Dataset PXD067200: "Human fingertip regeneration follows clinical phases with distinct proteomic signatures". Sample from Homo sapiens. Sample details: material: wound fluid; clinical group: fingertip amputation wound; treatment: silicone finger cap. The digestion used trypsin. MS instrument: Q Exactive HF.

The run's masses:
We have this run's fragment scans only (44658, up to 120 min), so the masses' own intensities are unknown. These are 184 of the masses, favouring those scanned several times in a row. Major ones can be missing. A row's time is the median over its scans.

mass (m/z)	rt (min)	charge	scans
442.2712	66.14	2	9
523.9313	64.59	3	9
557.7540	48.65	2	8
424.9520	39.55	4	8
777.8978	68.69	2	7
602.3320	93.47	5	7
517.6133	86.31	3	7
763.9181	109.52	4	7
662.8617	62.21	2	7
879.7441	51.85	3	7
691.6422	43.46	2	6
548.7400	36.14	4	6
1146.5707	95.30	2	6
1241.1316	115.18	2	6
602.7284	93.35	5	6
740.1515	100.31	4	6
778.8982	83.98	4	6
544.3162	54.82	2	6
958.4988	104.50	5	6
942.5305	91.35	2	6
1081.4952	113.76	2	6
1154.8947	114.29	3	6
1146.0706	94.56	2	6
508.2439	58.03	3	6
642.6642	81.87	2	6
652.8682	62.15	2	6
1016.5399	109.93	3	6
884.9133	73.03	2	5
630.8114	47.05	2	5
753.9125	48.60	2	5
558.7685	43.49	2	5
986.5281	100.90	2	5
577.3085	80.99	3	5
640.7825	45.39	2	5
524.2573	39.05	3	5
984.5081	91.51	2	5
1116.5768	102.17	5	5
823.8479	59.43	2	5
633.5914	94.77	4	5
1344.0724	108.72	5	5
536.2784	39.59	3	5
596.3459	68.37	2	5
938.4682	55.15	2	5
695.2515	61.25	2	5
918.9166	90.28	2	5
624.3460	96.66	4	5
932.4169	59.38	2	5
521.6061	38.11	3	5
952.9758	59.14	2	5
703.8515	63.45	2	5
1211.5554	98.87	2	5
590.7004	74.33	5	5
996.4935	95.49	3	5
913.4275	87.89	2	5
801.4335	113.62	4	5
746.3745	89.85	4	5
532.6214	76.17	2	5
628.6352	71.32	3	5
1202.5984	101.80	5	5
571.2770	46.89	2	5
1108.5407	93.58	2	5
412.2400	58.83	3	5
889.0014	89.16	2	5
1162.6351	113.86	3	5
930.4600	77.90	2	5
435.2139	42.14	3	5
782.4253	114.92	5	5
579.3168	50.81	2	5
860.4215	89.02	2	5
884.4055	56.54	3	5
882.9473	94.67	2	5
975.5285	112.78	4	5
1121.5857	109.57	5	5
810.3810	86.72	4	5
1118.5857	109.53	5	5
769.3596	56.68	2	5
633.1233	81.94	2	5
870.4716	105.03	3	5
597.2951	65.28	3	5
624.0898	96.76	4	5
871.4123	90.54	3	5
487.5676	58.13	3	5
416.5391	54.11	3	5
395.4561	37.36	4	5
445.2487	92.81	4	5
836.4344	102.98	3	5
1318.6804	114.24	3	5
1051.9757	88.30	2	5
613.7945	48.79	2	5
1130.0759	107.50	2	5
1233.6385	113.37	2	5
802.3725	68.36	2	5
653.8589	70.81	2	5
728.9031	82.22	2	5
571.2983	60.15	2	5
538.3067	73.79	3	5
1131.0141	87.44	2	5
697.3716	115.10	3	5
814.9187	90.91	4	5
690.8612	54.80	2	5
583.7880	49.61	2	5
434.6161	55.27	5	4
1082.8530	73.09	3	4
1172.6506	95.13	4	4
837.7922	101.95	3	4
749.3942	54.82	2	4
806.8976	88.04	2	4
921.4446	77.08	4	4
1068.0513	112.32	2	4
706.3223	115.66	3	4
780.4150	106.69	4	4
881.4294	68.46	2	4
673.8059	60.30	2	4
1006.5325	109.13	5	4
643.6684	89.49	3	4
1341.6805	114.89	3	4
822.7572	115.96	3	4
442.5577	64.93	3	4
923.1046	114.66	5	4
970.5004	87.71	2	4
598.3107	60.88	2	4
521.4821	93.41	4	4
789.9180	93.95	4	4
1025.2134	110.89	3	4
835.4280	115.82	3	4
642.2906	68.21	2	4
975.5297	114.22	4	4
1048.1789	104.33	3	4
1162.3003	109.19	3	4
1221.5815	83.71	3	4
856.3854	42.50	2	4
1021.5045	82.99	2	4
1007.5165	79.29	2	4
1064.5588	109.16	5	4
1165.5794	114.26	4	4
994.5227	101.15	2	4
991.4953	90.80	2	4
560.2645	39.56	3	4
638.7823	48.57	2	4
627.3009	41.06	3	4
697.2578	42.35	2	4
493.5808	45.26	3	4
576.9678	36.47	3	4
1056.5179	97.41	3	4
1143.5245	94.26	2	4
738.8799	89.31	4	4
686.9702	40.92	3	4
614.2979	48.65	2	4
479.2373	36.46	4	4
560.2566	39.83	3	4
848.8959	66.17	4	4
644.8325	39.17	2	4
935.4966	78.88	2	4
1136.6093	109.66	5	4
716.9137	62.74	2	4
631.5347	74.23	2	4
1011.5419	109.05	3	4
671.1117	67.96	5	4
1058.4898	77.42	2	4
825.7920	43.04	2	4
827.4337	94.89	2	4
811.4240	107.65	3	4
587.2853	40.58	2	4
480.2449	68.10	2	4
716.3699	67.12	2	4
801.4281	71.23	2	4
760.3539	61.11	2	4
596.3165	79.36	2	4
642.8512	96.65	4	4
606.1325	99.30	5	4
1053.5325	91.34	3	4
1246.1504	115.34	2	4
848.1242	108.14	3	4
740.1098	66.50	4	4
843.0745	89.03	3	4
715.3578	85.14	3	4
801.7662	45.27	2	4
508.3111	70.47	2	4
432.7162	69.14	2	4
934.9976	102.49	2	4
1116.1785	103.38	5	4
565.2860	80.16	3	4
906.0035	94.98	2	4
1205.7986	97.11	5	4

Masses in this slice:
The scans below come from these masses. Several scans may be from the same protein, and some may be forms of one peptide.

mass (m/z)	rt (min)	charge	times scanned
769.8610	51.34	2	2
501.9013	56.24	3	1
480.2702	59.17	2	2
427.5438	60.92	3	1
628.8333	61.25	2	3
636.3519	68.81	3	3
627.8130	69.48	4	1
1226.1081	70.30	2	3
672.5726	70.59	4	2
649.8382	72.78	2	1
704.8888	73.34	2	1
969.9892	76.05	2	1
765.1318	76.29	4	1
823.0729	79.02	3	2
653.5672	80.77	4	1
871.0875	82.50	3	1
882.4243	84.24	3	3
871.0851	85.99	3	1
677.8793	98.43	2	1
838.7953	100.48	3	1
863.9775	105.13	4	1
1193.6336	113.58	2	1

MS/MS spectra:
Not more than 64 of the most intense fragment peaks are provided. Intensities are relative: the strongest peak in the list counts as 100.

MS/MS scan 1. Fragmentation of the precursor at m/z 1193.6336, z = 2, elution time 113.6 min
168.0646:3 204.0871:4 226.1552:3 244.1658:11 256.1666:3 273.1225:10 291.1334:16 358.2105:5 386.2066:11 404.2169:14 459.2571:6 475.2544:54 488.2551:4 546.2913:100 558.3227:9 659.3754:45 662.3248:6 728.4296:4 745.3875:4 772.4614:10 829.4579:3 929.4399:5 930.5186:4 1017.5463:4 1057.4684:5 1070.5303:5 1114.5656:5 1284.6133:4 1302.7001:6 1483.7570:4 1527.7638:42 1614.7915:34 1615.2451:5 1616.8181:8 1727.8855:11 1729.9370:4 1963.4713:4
Fragment matches:
244.1658,y2
358.2105,y3
459.2571,y4
558.3227,y5
728.4296,y7
930.5186,y9
1017.5463,y10
1527.7638,y14
1614.7915,y15
1727.8855,y16
291.1334,b2
404.2169,b3
475.2544,b4
546.2913,b5
659.3754,b6
772.4614,b7
226.1552,y2-18
273.1225,b2-18
386.2066,b3-18
256.1666,internal IAA
Matches:
* (+26.02)-YTIAALLSPYSYSTTAVVTNPK [90%]

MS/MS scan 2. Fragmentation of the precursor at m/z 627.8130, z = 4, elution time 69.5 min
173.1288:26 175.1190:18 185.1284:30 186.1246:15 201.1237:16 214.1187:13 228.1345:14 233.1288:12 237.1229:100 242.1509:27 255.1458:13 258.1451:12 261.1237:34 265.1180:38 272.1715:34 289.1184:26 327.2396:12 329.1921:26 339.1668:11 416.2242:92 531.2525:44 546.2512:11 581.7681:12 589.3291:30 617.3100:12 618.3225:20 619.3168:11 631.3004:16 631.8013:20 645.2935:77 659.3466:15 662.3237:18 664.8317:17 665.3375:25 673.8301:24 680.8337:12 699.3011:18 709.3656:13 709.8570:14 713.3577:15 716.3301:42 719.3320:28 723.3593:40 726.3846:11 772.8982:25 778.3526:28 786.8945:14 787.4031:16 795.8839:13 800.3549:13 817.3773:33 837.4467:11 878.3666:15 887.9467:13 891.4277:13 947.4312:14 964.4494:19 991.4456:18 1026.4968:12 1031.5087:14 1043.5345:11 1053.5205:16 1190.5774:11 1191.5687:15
Fragment matches:
175.1190,y1
272.1715,y2
329.1921,y3
416.2242,y4
531.2525,y5
645.2935,y6
716.3301,y7
817.3773,y8
964.4494,y9
185.1284,b2
242.1509,b3
673.8301,b12^2+
723.3593,b13^2+
772.8982,b14^2+
255.1458,y2-17
699.3011,y7-17
800.3549,y8-17
947.4312,y9-17
664.8317,b12-18^2+
887.9467,b16-18^2+
173.1288,internal IS-28
201.1237,internal IS
258.1451,internal GIS
665.3375,b12-18^2+ 13C
Matches:
* ALGISPFHEH(+57.02)AEVVFTANDSGPR [25%]
* ALGISPFH(+57.02)EHAEVVFTANDSGPR [25%]
* ALGISPFHEHAE(+57.02)VVFTANDSGPR [5%]
* ALGISPFHE(+57.02)HAEVVFTANDSGPR [5%]
The doubt is over which residue is modified.

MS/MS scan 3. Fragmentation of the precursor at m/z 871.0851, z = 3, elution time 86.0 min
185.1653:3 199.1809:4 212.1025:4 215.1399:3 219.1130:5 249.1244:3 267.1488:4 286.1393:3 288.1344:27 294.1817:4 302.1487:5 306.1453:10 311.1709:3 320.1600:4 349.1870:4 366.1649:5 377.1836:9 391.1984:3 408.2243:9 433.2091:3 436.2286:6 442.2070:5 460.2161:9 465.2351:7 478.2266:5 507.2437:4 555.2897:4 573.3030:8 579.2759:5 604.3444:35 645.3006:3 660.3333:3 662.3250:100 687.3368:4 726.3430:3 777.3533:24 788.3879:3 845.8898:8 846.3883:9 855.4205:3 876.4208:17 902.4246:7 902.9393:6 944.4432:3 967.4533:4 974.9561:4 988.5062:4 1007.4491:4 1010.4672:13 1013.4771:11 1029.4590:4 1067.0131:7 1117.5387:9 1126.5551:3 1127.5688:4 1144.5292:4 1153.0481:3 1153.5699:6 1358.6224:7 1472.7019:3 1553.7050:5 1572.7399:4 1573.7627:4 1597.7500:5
Fragment matches:
436.2286,y3
662.3250,y5
777.3533,y6
876.4208,y7
1013.4771,y8
507.2437,y8^2+
1126.5551,y9
306.1453,b3
645.3006,y5-17
288.1344,b3-18
249.1244,internal TF
Matches:
* GTFSQLSELHC(+57.02)D(-18.01)KLHVDPENFR [15%]
* GTFS(-18.01)QLSELHC(+57.02)DKLHVDPENFR [10%]
* GTFSQLS(-18.01)ELHC(+57.02)DKLHVDPENFR [10%]
The doubt is over which residue is modified.

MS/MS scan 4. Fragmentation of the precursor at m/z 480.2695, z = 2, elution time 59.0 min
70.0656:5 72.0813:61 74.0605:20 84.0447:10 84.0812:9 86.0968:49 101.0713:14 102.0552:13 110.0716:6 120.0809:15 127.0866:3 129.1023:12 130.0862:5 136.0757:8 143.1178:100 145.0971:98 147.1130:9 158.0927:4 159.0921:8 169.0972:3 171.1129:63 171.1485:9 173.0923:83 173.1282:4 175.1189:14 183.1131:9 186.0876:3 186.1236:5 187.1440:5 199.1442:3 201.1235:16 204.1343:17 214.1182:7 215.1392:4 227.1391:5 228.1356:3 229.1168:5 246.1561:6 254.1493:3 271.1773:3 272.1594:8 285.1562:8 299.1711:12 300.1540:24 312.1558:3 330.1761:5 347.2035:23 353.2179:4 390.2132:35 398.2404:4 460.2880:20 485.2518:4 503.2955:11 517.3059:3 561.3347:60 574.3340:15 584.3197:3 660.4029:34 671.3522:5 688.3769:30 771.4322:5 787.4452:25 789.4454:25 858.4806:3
Fragment matches:
147.1130,y1
204.1343,y2
390.2132,y3
503.2955,y4
574.3340,y5
688.3769,y6
787.4452,y7
858.4806,y8
173.0923,b2
272.1594,b3
129.1023,y1-18
130.0862,y1-17
186.1236,y2-18
671.3522,y6-17
254.1493,b3-18
74.0605,a1
145.0971,a2
158.0927,internal NA-28
186.0876,internal NA
214.1182,internal VN
285.1562,internal AVN
299.1711,internal NAL
398.2404,internal VNAL
485.2518,internal NALW
72.0813,imm. V
84.0812,imm. K-17
86.0968,imm. L/I
159.0921,imm. W
Matches:
* TAVNALWGK [99%]
Looks chimeric with: GLEVTITAR (2+, m/z 480.28): b2 171.1129, y1 175.1189, y2 246.1561, b3 300.1540, y3 347.2035, y4 460.2880, y5 561.3347, y6 660.4029, y7 789.4454

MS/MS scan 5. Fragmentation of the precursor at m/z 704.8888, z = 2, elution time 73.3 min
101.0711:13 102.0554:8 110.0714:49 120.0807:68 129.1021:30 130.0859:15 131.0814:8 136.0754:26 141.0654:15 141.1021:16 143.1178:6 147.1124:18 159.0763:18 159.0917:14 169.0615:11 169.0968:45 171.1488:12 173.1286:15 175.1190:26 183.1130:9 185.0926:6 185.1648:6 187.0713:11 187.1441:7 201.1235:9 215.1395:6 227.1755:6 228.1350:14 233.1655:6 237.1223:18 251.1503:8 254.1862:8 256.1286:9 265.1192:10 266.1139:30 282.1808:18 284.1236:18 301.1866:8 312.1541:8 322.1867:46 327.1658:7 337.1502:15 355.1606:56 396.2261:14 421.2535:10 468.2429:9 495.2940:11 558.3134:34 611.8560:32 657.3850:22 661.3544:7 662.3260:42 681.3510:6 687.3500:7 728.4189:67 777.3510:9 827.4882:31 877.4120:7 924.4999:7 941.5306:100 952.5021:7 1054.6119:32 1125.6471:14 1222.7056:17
Fragment matches:
175.1190,y1
322.1867,y2
421.2535,y3
558.3134,y4
657.3850,y5
728.4189,y6
827.4882,y7
941.5306,y8
1054.6119,y9
1125.6471,y10
1222.7056,y11
611.8560,y11^2+
187.0713,b2
284.1236,b3
355.1606,b4
468.2429,b5
681.3510,b7
924.4999,y8-17
169.0615,b2-18
266.1139,b3-18
337.1502,b4-18
159.0763,a2
256.1286,a3
327.1658,a4
141.1021,internal PA-28
169.0968,internal PA
185.0926,internal SP
228.1350,internal IN
282.1808,internal PAI
396.2261,internal PAIN
495.2940,internal PAINV
110.0714,imm. H
120.0807,imm. F
Matches:
* (+42.01)-GSPAINVAVHVFR [85%]

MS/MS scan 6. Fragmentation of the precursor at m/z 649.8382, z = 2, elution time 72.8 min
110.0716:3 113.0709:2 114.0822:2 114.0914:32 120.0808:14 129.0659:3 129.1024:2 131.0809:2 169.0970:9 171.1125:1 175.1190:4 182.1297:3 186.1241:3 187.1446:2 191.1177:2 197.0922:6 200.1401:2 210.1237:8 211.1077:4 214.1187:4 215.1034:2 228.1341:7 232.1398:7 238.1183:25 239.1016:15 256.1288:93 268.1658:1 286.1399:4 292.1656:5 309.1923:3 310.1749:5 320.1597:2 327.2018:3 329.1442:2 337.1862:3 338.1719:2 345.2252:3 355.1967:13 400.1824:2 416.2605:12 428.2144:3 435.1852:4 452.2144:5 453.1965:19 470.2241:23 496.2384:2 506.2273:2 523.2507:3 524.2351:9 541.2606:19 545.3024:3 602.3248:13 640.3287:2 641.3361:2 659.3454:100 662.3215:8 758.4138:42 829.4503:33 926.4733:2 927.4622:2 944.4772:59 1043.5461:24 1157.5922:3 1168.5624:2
Fragment matches:
175.1190,y1
232.1398,y2
345.2252,y3
416.2605,y4
545.3024,y5
602.3248,y6
659.3454,y7
758.4138,y8
829.4503,y9
944.4772,y10
1043.5461,y11
1157.5922,y12
256.1288,b2
355.1967,b3
470.2241,b4
541.2606,b5
640.3287,b6
926.4733,y10-18
238.1183,b2-18
239.1016,b2-17
337.1862,b3-18
338.1719,b3-17
452.2144,b4-18
453.1965,b4-17
523.2507,b5-18
524.2351,b5-17
114.0914,a1
228.1341,a2
327.2018,a3
171.1125,internal AV
186.1241,internal NV-28
214.1187,internal NV
215.1034,internal VD
286.1399,internal VDA
329.1442,internal NVD
400.1824,internal NVDA
Matches:
* (+42.01)-VNVDAVGGEALGR [40%]

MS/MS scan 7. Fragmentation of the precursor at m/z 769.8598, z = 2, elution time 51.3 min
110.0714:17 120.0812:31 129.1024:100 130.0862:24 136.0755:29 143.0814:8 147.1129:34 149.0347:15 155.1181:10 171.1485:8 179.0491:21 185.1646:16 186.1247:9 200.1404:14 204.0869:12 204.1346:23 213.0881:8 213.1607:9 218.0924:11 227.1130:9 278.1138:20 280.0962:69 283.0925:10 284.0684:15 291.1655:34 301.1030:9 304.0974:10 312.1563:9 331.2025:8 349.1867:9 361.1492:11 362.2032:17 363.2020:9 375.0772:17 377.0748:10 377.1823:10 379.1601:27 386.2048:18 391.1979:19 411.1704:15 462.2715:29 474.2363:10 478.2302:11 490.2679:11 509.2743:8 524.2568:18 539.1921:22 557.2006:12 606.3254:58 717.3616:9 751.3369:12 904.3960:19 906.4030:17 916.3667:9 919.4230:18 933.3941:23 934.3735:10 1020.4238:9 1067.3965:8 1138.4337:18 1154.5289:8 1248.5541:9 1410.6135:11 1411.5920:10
Fragment matches:
147.1129,y1
204.1346,y2
291.1655,y3
362.2032,y4
509.2743,y5
606.3254,y6
1410.6135,y13
200.1404,b2
386.2048,b4
933.3941,b8
1248.5541,b11
129.1024,y1-18
130.0862,y1-17
186.1247,y2-18
717.3616,y7-18
919.4230,y8-18
916.3667,b8-17
120.0812,imm. F
Matches:
* KAADDTW(+15.99)EPFASGK [70%]

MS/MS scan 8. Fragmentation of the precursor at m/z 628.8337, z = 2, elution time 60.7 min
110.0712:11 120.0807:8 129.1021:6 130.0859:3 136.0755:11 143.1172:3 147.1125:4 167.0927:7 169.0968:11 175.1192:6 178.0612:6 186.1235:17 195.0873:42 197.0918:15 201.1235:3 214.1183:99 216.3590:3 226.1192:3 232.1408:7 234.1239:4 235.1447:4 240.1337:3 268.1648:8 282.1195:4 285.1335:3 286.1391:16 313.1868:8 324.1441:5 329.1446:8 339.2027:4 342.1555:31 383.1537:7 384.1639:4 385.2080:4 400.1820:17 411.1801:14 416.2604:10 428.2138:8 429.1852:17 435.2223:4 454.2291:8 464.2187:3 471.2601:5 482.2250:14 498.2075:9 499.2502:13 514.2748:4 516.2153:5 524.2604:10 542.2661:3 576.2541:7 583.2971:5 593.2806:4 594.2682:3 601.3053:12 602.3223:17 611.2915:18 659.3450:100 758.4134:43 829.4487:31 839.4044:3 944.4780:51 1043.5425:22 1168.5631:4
Fragment matches:
175.1192,y1
232.1408,y2
416.2604,y4
602.3223,y6
659.3450,y7
758.4134,y8
829.4487,y9
944.4780,y10
1043.5425,y11
214.1183,b2
313.1868,b3
428.2138,b4
499.2502,b5
197.0918,b2-17
482.2250,b5-17
186.1235,a2
286.1391,internal VDA
329.1446,internal NVD
385.2080,internal VDAV
400.1820,internal NVDA
Matches:
* VNVDAVGGEALGR [99%]

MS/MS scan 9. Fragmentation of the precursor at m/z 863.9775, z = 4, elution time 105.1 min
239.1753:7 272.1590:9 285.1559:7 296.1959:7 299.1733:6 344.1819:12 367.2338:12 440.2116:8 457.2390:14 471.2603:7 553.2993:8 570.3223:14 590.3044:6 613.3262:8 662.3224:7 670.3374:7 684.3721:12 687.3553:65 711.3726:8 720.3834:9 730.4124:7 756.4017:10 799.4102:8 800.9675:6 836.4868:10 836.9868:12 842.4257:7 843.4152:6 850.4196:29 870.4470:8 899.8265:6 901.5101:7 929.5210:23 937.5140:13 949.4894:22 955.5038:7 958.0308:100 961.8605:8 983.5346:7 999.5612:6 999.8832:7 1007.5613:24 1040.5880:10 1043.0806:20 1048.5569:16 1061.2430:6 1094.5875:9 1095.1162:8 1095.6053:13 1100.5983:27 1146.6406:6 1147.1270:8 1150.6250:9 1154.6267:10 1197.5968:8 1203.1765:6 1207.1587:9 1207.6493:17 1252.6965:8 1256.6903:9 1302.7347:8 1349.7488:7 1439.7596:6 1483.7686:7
Fragment matches:
590.3044,y4
687.3553,y5
344.1819,y5^2+
850.4196,y6
949.4894,y7
1048.5569,y8
800.9675,y13^2+
836.4868,y14^2+
929.5210,y16^2+
958.0308,y17^2+
1007.5613,y18^2+
1043.0806,y19^2+
1100.5983,y20^2+
1207.1587,y22^2+
1256.6903,y23^2+
899.8265,y25^3+
961.8605,y26^3+
999.5612,y27^3+
1061.2430,y29^3+
272.1590,b3
457.2390,b5
570.3223,b6
756.4017,b7
471.2603,b9^2+
1040.5880,b10
1154.6267,b11
1439.7596,b14
720.3834,b14^2+
983.5346,b20^2+
1146.6406,b23^2+
1203.1765,b24^2+
1252.6965,b25^2+
670.3374,y5-17
440.2116,b5-17
553.2993,b6-17
711.3726,b14-18^2+
285.1559,internal AVN
299.1733,internal NAL
836.9868,y14^2+ 13C
Matches:
* TAVNALWGKVNVDAVGGEALGRLLVVYPWTQR [99%]

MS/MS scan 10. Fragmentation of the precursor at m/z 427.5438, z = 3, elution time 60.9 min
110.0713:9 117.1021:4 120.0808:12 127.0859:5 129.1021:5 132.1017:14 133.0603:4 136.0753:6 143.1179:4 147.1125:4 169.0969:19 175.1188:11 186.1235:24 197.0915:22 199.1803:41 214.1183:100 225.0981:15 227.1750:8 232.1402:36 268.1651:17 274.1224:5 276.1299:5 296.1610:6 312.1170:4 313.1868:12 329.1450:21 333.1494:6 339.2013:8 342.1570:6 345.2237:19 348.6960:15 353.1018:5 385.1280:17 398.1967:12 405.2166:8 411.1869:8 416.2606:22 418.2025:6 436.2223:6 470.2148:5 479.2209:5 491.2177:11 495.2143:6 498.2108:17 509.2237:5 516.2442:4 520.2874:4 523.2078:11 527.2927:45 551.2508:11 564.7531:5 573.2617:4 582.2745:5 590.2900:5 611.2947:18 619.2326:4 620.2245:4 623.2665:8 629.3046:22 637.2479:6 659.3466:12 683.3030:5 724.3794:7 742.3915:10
Compared with scan 8, this peptide measures about 23.96 Da heavier. Recurring here: scan 8's b2, b3, y1, y2, y4 and y7. Shifted by that mass: scan 8's b5 to 523.2078.
Fragment matches:
175.1188,y1
232.1402,y2
345.2237,y3
416.2606,y4
659.3466,y7
214.1183,b2
313.1868,b3
523.2078,b5
527.2927,y5-18
582.2745,y12-18^2+
197.0915,b2-17
296.1610,b3-17
186.1235,a2
495.2143,a5
353.1018,internal NVD(+23.96)
Matches:
* VNVDAVGGEALGR with an aluminium ion in place of three protons (+23.958 Da); the site is not settled [90%]

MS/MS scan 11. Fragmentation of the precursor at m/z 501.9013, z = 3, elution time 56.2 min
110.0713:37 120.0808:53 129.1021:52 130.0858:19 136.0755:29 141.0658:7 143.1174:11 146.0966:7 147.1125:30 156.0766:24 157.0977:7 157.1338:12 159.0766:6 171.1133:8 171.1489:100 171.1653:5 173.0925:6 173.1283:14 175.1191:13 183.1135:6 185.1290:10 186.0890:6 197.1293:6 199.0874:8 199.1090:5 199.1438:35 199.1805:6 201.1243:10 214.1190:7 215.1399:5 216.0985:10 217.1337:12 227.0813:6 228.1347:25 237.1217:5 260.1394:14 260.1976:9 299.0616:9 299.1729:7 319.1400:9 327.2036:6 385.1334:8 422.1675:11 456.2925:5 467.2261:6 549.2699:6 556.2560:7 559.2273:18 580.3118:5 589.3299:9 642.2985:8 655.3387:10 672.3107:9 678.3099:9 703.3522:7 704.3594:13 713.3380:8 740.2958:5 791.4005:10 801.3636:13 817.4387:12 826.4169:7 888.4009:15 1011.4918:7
Fragment matches:
147.1125,y1
422.1675,y3
559.2273,y4
672.3107,y5
801.3636,y6
888.4009,y7
159.0766,b2
703.3522,b7
129.1021,y1-18
130.0858,y1-17
556.2560,y9-18^2+
141.0658,b2-18
467.2261,internal SELH
110.0713,imm. H
120.0808,imm. F
Matches:
* GTFS(-18.01)QLSELHC(+57.02)DK [60%]
* GT(-18.01)FSQLSELHC(+57.02)DK [15%]
* GTFSQLS(-18.01)ELHC(+57.02)DK [5%]
The doubt is over which residue is modified.

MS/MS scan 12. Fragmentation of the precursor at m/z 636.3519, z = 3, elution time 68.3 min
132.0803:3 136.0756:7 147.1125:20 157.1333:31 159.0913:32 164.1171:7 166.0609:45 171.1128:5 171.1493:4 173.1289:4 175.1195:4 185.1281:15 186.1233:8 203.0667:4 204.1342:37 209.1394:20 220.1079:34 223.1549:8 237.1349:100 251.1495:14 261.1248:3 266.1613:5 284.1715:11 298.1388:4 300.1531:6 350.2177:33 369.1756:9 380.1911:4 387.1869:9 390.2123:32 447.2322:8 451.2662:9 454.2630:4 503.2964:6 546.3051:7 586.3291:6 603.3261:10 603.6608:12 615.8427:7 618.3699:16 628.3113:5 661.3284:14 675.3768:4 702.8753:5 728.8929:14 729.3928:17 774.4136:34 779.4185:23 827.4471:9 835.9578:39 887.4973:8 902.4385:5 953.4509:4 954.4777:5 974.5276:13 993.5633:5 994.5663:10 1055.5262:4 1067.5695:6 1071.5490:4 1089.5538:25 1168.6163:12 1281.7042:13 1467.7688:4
Against scan 4, this peptide measures about 947.51 Da heavier. The peaks in common include scan 4's y1, y2, y3 and y4.
Fragment matches:
147.1125,y1
204.1342,y2
390.2123,y3
503.2964,y4
615.8427,y11^2+
728.8929,y13^2+
779.4185,y14^2+
835.9578,y15^2+
603.3261,y16^3+
237.1349,b2
350.2177,b3
451.2662,b4
702.8753,b13^2+
186.1233,y2-18
827.4471,y15-17^2+
209.1394,a2
157.1333,internal AL-28
171.1128,internal AV
185.1281,internal AL
223.1549,internal HL-28
251.1495,internal HL
159.0913,imm. W
603.6608,y16^3+ 13C
729.3928,y13^2+ 13C
Matches:
* VHLTPEE(+14.02)KTAVNALWGK [70%]
* VHLTPE(+14.02)EKTAVNALWGK [10%]
* VHLTPEEK(+14.02)TAVNALWGK [5%]
The doubt is over which residue is modified.

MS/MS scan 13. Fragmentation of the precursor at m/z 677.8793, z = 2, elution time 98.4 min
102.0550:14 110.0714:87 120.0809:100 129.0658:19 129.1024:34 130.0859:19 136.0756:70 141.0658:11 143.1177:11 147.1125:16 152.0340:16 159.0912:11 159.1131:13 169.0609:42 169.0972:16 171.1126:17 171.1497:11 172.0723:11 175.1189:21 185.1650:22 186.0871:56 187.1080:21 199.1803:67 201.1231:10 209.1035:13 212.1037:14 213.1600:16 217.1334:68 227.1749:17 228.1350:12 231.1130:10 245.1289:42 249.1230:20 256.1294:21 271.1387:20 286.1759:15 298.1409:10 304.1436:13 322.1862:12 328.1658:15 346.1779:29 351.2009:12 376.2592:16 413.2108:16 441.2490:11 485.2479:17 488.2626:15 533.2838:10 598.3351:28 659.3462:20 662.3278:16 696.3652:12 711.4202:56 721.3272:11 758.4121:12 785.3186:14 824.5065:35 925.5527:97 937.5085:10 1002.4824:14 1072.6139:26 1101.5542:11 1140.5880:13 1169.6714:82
Fragment matches:
175.1189,y1
322.1862,y2
485.2479,y3
598.3351,y4
711.4202,y5
824.5065,y6
925.5527,y7
1072.6139,y8
1169.6714,y9
186.0871,b2
169.0609,b2-17
328.1658,internal PFT-18
346.1779,internal PFT
120.0809,imm. F
136.0756,imm. Y
Matches:
* GQPFTIILYFR [99%]

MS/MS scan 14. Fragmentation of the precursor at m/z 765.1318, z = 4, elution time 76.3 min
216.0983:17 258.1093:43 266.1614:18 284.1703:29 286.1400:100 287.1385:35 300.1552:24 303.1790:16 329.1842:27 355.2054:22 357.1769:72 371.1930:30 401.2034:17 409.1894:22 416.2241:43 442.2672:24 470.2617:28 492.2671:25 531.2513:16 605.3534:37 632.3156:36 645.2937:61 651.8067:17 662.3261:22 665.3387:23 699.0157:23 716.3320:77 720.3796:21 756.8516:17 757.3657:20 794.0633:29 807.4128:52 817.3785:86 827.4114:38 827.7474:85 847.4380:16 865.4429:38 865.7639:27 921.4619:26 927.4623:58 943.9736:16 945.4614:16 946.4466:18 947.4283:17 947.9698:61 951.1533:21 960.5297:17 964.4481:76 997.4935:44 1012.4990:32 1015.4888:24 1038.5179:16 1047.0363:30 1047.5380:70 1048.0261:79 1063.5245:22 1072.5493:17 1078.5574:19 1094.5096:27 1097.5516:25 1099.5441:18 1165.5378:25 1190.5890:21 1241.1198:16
Fragment matches:
416.2241,y4
531.2513,y5
645.2937,y6
716.3320,y7
817.3785,y8
409.1894,y8^2+
964.4481,y9
1063.5245,y10
1190.5890,y22^2+
794.0633,y22^3+
1047.5380,b18^2+
946.4466,y9-18
947.4283,y9-17
1038.5179,b18-18^2+
300.1552,internal AEV
Matches:
* (+42.01)-SYWKALGISPFHEHAEVVFTANDSGPR [30%]
* SYWK(+42.01)ALGISPFHEHAEVVFTANDSGPR [10%]
The doubt is over which residue is modified.

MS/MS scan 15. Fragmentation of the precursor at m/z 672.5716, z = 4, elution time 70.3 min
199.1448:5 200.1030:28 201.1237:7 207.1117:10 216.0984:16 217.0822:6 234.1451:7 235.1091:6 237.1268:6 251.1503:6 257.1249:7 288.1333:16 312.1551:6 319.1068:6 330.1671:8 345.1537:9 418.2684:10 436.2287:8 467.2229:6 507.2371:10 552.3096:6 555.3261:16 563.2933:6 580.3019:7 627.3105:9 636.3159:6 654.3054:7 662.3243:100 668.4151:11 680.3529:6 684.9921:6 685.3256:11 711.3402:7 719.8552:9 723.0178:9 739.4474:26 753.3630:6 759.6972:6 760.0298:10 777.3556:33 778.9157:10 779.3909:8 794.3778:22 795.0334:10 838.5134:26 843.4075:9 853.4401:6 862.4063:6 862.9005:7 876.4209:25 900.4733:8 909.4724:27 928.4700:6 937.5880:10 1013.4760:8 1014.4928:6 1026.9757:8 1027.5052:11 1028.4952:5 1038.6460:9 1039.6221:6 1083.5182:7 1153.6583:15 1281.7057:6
Fragment matches:
436.2287,y3
662.3243,y5
777.3556,y6
876.4209,y7
1013.4760,y8
507.2371,y8^2+
794.3778,y12^2+
862.9005,y13^2+
685.3256,y16^3+
723.0178,y17^3+
288.1333,b3-18
1083.5182,b10-17
312.1551,internal VDP
330.1671,internal LSE
467.2229,internal SELH
Matches:
* GTFSQLSELHC(+57.02)DK(+58.01)LHVDPENFR [40%]

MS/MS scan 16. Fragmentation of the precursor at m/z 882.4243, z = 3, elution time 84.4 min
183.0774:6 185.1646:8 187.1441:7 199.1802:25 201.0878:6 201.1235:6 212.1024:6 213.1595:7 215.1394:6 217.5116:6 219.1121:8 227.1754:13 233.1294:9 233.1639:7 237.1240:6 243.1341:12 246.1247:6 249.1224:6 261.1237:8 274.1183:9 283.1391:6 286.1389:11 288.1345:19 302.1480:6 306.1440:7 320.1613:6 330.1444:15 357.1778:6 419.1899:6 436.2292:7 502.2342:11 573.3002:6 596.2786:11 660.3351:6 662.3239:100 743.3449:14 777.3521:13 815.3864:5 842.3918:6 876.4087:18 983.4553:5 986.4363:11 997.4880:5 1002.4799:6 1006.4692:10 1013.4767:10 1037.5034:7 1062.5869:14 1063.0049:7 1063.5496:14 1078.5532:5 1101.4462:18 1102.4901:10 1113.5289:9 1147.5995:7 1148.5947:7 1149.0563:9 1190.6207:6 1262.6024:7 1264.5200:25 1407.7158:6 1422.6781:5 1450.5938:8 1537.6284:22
Fragment matches:
436.2292,y3
283.1391,y4^2+
662.3239,y5
777.3521,y6
1013.4767,y8
1006.4692,y16^2+
1063.0049,y17^2+
306.1440,b3
288.1345,b3-18
983.4553,b17-18^2+
Matches:
* GTFSQLSELH(+15.99)C(+57.02)DKLHVDPENFR [35%]

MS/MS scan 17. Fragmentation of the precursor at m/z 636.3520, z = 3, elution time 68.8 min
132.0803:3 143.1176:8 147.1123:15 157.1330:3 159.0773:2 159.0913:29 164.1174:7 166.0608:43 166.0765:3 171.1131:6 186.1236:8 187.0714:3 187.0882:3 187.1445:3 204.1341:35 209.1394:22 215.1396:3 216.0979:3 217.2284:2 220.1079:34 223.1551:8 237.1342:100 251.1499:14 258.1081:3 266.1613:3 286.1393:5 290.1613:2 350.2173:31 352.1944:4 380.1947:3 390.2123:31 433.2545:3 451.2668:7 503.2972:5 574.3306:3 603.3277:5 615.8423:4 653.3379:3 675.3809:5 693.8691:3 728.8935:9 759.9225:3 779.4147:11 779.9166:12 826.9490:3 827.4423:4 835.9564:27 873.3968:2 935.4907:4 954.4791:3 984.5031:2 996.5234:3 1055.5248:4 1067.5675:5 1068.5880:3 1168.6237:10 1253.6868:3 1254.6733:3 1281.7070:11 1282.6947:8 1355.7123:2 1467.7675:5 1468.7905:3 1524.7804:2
Compared with scan 4, the neutral mass is about 947.51 Da heavier. The peaks in common include scan 4's y1, y2, y3, y4 and y5.
Fragment matches:
147.1123,y1
204.1341,y2
390.2123,y3
503.2972,y4
574.3306,y5
615.8423,y11^2+
728.8935,y13^2+
779.4147,y14^2+
835.9564,y15^2+
603.3277,y16^3+
237.1342,b2
350.2173,b3
451.2668,b4
186.1236,y2-18
826.9490,y15-18^2+
827.4423,y15-17^2+
433.2545,b4-18
693.8691,b13-18^2+
209.1394,a2
143.1176,internal AV-28
171.1131,internal AV
187.1445,internal LT-28
215.1396,internal LT
223.1551,internal HL-28
251.1499,internal HL
352.1944,internal HLT
159.0913,imm. W
779.9166,y14^2+ 13C
Matches:
* VHLTPEE(+14.02)KTAVNALWGK [55%]
* VHLTPE(+14.02)EKTAVNALWGK [5%]
* VHLTPEEK(+14.02)TAVNALWGK [5%]
The doubt is over which residue is modified.

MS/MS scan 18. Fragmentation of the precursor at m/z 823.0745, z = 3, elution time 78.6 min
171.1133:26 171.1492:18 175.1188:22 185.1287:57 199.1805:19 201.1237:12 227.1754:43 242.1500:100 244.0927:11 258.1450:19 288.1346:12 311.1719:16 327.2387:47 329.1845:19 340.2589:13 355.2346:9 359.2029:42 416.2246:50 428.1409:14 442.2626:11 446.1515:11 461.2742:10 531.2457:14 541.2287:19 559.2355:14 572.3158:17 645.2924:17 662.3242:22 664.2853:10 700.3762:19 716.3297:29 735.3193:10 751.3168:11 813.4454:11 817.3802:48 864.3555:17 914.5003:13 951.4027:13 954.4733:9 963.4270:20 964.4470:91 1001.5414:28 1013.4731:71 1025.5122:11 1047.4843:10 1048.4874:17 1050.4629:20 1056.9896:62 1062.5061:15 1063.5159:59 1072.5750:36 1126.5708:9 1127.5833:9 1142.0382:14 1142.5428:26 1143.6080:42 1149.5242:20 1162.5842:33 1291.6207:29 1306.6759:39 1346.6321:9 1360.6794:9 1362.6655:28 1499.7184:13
Fragment matches:
175.1188,y1
416.2246,y4
531.2457,y5
645.2924,y6
716.3297,y7
817.3802,y8
964.4470,y9
1063.5159,y10
1162.5842,y11
1291.6207,y12
1362.6655,y13
1499.7184,y14
1013.4731,y18^2+
1056.9896,y19^2+
1142.0382,y21^2+
185.1287,b2
242.1500,b3
355.2346,b4
442.2626,b5
1048.4874,y19-17^2+
327.2387,a4
171.1133,internal LG
201.1237,internal IS
258.1450,internal GIS
664.2853,internal PFH(+15.99)EH
735.3193,internal PFH(+15.99)EHA
1142.5428,y21^2+ 13C
Matches:
* ALGISPFH(+15.99)EHAEVVFTANDSGPR [40%]
* ALGISP(+15.99)FHEHAEVVFTANDSGPR [20%]
* ALGISPFHEH(+15.99)AEVVFTANDSGPR [10%]
The doubt is over which residue is modified.

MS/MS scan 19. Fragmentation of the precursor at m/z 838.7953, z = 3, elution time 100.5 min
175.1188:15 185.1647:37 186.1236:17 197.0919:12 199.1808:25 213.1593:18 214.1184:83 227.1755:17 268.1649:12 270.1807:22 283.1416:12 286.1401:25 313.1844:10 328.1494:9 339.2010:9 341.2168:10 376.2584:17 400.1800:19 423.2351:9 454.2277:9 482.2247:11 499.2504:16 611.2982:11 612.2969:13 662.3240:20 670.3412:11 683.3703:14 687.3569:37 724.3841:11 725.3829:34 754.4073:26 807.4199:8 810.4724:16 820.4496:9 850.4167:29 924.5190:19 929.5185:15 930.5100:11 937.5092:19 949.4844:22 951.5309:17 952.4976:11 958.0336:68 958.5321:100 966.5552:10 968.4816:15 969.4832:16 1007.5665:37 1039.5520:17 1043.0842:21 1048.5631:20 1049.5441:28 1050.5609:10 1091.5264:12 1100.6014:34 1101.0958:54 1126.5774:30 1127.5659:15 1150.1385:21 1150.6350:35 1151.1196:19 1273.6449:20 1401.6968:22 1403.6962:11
Fragment matches:
175.1188,y1
687.3569,y5
850.4167,y6
949.4844,y7
1048.5631,y8
929.5185,y16^2+
958.0336,y17^2+
1007.5665,y18^2+
1043.0842,y19^2+
1100.6014,y20^2+
1150.1385,y21^2+
214.1184,b2
313.1844,b3
499.2504,b5
670.3412,y5-17
197.0919,b2-17
482.2247,b5-17
186.1236,a2
286.1401,internal VDA
400.1800,internal NVDA
958.5321,y17^2+ 13C
1101.0958,y20^2+ 13C
1150.6350,y21^2+ 13C
Matches:
* VNVDAVGGEALGRLLVVYPWTQR via the M+2 peak [99%]

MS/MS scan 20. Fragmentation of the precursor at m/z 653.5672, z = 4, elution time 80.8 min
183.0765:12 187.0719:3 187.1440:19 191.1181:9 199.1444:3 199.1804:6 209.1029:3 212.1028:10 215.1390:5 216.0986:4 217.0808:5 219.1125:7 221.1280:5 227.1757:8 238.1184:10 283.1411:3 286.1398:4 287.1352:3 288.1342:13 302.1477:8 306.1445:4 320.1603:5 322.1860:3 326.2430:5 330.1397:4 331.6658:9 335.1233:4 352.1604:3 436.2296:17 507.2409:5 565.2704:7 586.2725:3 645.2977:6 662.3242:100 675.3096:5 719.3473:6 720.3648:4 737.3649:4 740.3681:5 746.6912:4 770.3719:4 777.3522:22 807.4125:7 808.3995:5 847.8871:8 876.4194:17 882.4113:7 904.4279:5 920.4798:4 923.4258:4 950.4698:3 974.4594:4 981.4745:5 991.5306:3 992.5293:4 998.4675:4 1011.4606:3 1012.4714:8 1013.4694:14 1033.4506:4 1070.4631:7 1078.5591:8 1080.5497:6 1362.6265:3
Fragment matches: no ion series assigned
Matches: none found

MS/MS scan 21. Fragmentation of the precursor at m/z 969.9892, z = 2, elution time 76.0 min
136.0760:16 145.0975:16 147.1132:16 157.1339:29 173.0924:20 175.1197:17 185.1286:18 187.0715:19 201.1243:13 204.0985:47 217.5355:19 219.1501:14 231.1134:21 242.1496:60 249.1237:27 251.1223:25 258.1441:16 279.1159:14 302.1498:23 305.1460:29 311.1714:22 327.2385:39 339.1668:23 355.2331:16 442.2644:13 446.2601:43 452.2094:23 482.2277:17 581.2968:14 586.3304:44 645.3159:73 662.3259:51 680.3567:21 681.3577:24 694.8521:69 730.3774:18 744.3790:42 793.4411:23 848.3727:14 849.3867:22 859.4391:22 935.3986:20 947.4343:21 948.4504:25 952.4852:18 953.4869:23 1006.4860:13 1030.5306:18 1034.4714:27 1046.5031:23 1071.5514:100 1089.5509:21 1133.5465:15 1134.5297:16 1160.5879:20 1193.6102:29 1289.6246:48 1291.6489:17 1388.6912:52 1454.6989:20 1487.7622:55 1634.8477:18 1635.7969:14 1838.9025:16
Fragment matches:
204.0985,y2
305.1460,y3
452.2094,y4
185.1286,b2
242.1496,b3
355.2331,b4
442.2644,b5
952.4852,b9
1089.5509,b10
1160.5879,b11
1289.6246,b12
645.3159,b12^2+
1388.6912,b13
694.8521,b13^2+
1487.7622,b14
744.3790,b14^2+
1634.8477,b15
187.0715,y2-17
1071.5514,b10-18
859.4391,b16-18^2+
157.1339,a2
327.2385,a4
145.0975,internal TA-28
173.0924,internal TA
201.1243,internal IS
231.1134,internal FT-18
249.1237,internal FT
258.1441,internal GIS
Matches:
* ALGISPFHEHAEVVFTAN [99%]

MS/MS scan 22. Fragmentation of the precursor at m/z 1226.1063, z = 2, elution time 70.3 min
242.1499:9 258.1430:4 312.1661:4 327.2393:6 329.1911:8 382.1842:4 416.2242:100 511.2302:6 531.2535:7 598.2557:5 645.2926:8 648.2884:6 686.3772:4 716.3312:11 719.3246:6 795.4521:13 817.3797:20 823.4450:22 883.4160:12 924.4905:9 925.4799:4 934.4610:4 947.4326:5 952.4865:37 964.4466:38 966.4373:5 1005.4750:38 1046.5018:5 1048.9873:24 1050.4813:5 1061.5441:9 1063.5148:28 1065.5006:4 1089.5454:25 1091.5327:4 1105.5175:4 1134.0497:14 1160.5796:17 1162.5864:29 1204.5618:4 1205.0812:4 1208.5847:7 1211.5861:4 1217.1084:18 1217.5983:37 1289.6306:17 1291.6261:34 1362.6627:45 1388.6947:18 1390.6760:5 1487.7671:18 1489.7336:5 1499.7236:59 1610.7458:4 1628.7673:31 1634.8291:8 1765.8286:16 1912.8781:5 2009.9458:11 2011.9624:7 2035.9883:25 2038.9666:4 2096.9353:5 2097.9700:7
Relative to scan 21, the neutral mass is about 512.23 Da heavier. Shared peaks include that scan's b3, b9, b10, b11, b12, b13, b14 and b15. Shifted by that mass: that scan's y2 to 716.3312 (y7 here), y3 to 817.3797 (y8 here), y4 to 964.4466 (y9 here).
Fragment matches:
329.1911,y3
416.2242,y4
531.2535,y5
645.2926,y6
716.3312,y7
817.3797,y8
964.4466,y9
1063.5148,y10
1162.5864,y11
1291.6261,y12
1362.6627,y13
1499.7236,y14
1628.7673,y15
1765.8286,y16
883.4160,y16^2+
1912.8781,y17
2009.9458,y18
1005.4750,y18^2+
1048.9873,y19^2+
1134.0497,y21^2+
242.1499,b3
823.4450,b8
952.4865,b9
1089.5454,b10
1160.5796,b11
1289.6306,b12
1388.6947,b13
1487.7671,b14
1634.8291,b15
2035.9883,b19
312.1661,y3-17
1610.7458,y15-18
795.4521,a8
924.4905,a9
1061.5441,a10
1217.1084,precursor-18^2+
1217.5983,precursor-17^2+
258.1430,internal GIS
382.1842,internal PFH
511.2302,internal PFHE
648.2884,internal PFHEH
719.3246,internal PFHEHA
Matches:
* ALGISPFHEHAEVVFTANDSGPR [99%]

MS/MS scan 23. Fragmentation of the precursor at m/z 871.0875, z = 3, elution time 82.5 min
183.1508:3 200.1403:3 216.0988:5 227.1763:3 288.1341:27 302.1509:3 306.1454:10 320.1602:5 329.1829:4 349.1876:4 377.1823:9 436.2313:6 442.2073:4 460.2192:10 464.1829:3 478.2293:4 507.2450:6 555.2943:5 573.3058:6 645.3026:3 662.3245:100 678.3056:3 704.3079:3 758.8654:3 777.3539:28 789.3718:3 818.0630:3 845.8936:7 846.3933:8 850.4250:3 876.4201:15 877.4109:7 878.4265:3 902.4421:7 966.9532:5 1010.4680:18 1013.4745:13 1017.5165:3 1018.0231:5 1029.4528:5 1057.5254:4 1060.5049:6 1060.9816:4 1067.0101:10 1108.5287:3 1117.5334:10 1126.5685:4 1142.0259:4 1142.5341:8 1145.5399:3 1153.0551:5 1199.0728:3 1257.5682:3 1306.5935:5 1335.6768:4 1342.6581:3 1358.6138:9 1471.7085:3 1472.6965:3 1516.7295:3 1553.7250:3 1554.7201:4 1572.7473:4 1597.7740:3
Fragment matches:
436.2313,y3
662.3245,y5
777.3539,y6
876.4201,y7
1013.4745,y8
507.2450,y8^2+
1126.5685,y9
306.1454,b3
1145.5399,b20^2+
645.3026,y5-17
288.1341,b3-18
966.9532,b17-17^2+
216.0988,internal SQ
329.1829,internal SQL
Matches:
* GTFSQLSELHC(+57.02)D(-18.01)KLHVDPENFR [15%]
* GTFSQLS(-18.01)ELHC(+57.02)DKLHVDPENFR [10%]
* GTFS(-18.01)QLSELHC(+57.02)DKLHVDPENFR [10%]
The doubt is over which residue is modified.

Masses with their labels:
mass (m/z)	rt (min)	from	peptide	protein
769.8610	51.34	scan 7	KAADDTW(+15.99)EPFASGK (uncertain)	TTR, if the peptide is right
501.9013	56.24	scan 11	GTFS(-18.01)QLSELHC(+57.02)DK (uncertain)	HBD (or a close relative), if the peptide is right
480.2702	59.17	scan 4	TAVNALWGK	HBD (or a close relative)
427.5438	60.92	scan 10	VNVDAVGGEALGR, carrying an aluminium ion in place of three protons (+23.958 Da) at an undetermined site	HBD (or a close relative)
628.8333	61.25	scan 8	VNVDAVGGEALGR	HBD (or a close relative)
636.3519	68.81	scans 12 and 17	VHLTPEE(+14.02)KTAVNALWGK (site uncertain)	HBD (or a close relative)
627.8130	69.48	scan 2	ALGISPFHEH(+57.02)AEVVFTANDSGPR (only a guess)	TTR, if the peptide is right
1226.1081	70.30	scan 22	ALGISPFHEHAEVVFTANDSGPR	TTR
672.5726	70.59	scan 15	GTFSQLSELHC(+57.02)DK(+58.01)LHVDPENFR (only a guess)	HBD (or a close relative), if the peptide is right
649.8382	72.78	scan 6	(+42.01)-VNVDAVGGEALGR (only a guess)	HBD (or a close relative), if the peptide is right
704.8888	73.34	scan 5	(+42.01)-GSPAINVAVHVFR	TTR
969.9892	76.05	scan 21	ALGISPFHEHAEVVFTAN	TTR
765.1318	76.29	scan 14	(+42.01)-SYWKALGISPFHEHAEVVFTANDSGPR (only a guess)	TTR, if the peptide is right
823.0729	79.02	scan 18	ALGISPFH(+15.99)EHAEVVFTANDSGPR (only a guess)	TTR, if the peptide is right
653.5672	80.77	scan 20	no label	-
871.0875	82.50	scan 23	GTFSQLSELHC(+57.02)D(-18.01)KLHVDPENFR (only a guess)	HBD (or a close relative), if the peptide is right
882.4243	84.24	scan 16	GTFSQLSELH(+15.99)C(+57.02)DKLHVDPENFR (only a guess)	HBD (or a close relative), if the peptide is right
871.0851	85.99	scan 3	GTFSQLSELHC(+57.02)D(-18.01)KLHVDPENFR (only a guess)	HBD (or a close relative), if the peptide is right
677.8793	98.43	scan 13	GQPFTIILYFR	EPB42
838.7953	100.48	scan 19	VNVDAVGGEALGRLLVVYPWTQR via the M+2 peak	HBD (or a close relative)
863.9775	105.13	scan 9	TAVNALWGKVNVDAVGGEALGRLLVVYPWTQR	HBD (or a close relative)
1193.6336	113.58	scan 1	(+26.02)-YTIAALLSPYSYSTTAVVTNPK	TTR

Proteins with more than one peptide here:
- Scans 1, 5, 21 and 22: 4 peptides of Transthyretin (TTR, P02766). These scans cover residues 42-54, 101-123 and 125-146 of its 147 residues. Scans 2, 7, 14 and 18 may belong here too.
- Scans 4, 8, 9, 10, 12 and 19: 5 peptides of Hemoglobin subunit delta (HBD, P02042). These scans cover residues 2-41 of its 147 residues. Scans 3, 6, 11, 15, 16, 17 and 23 may belong here too.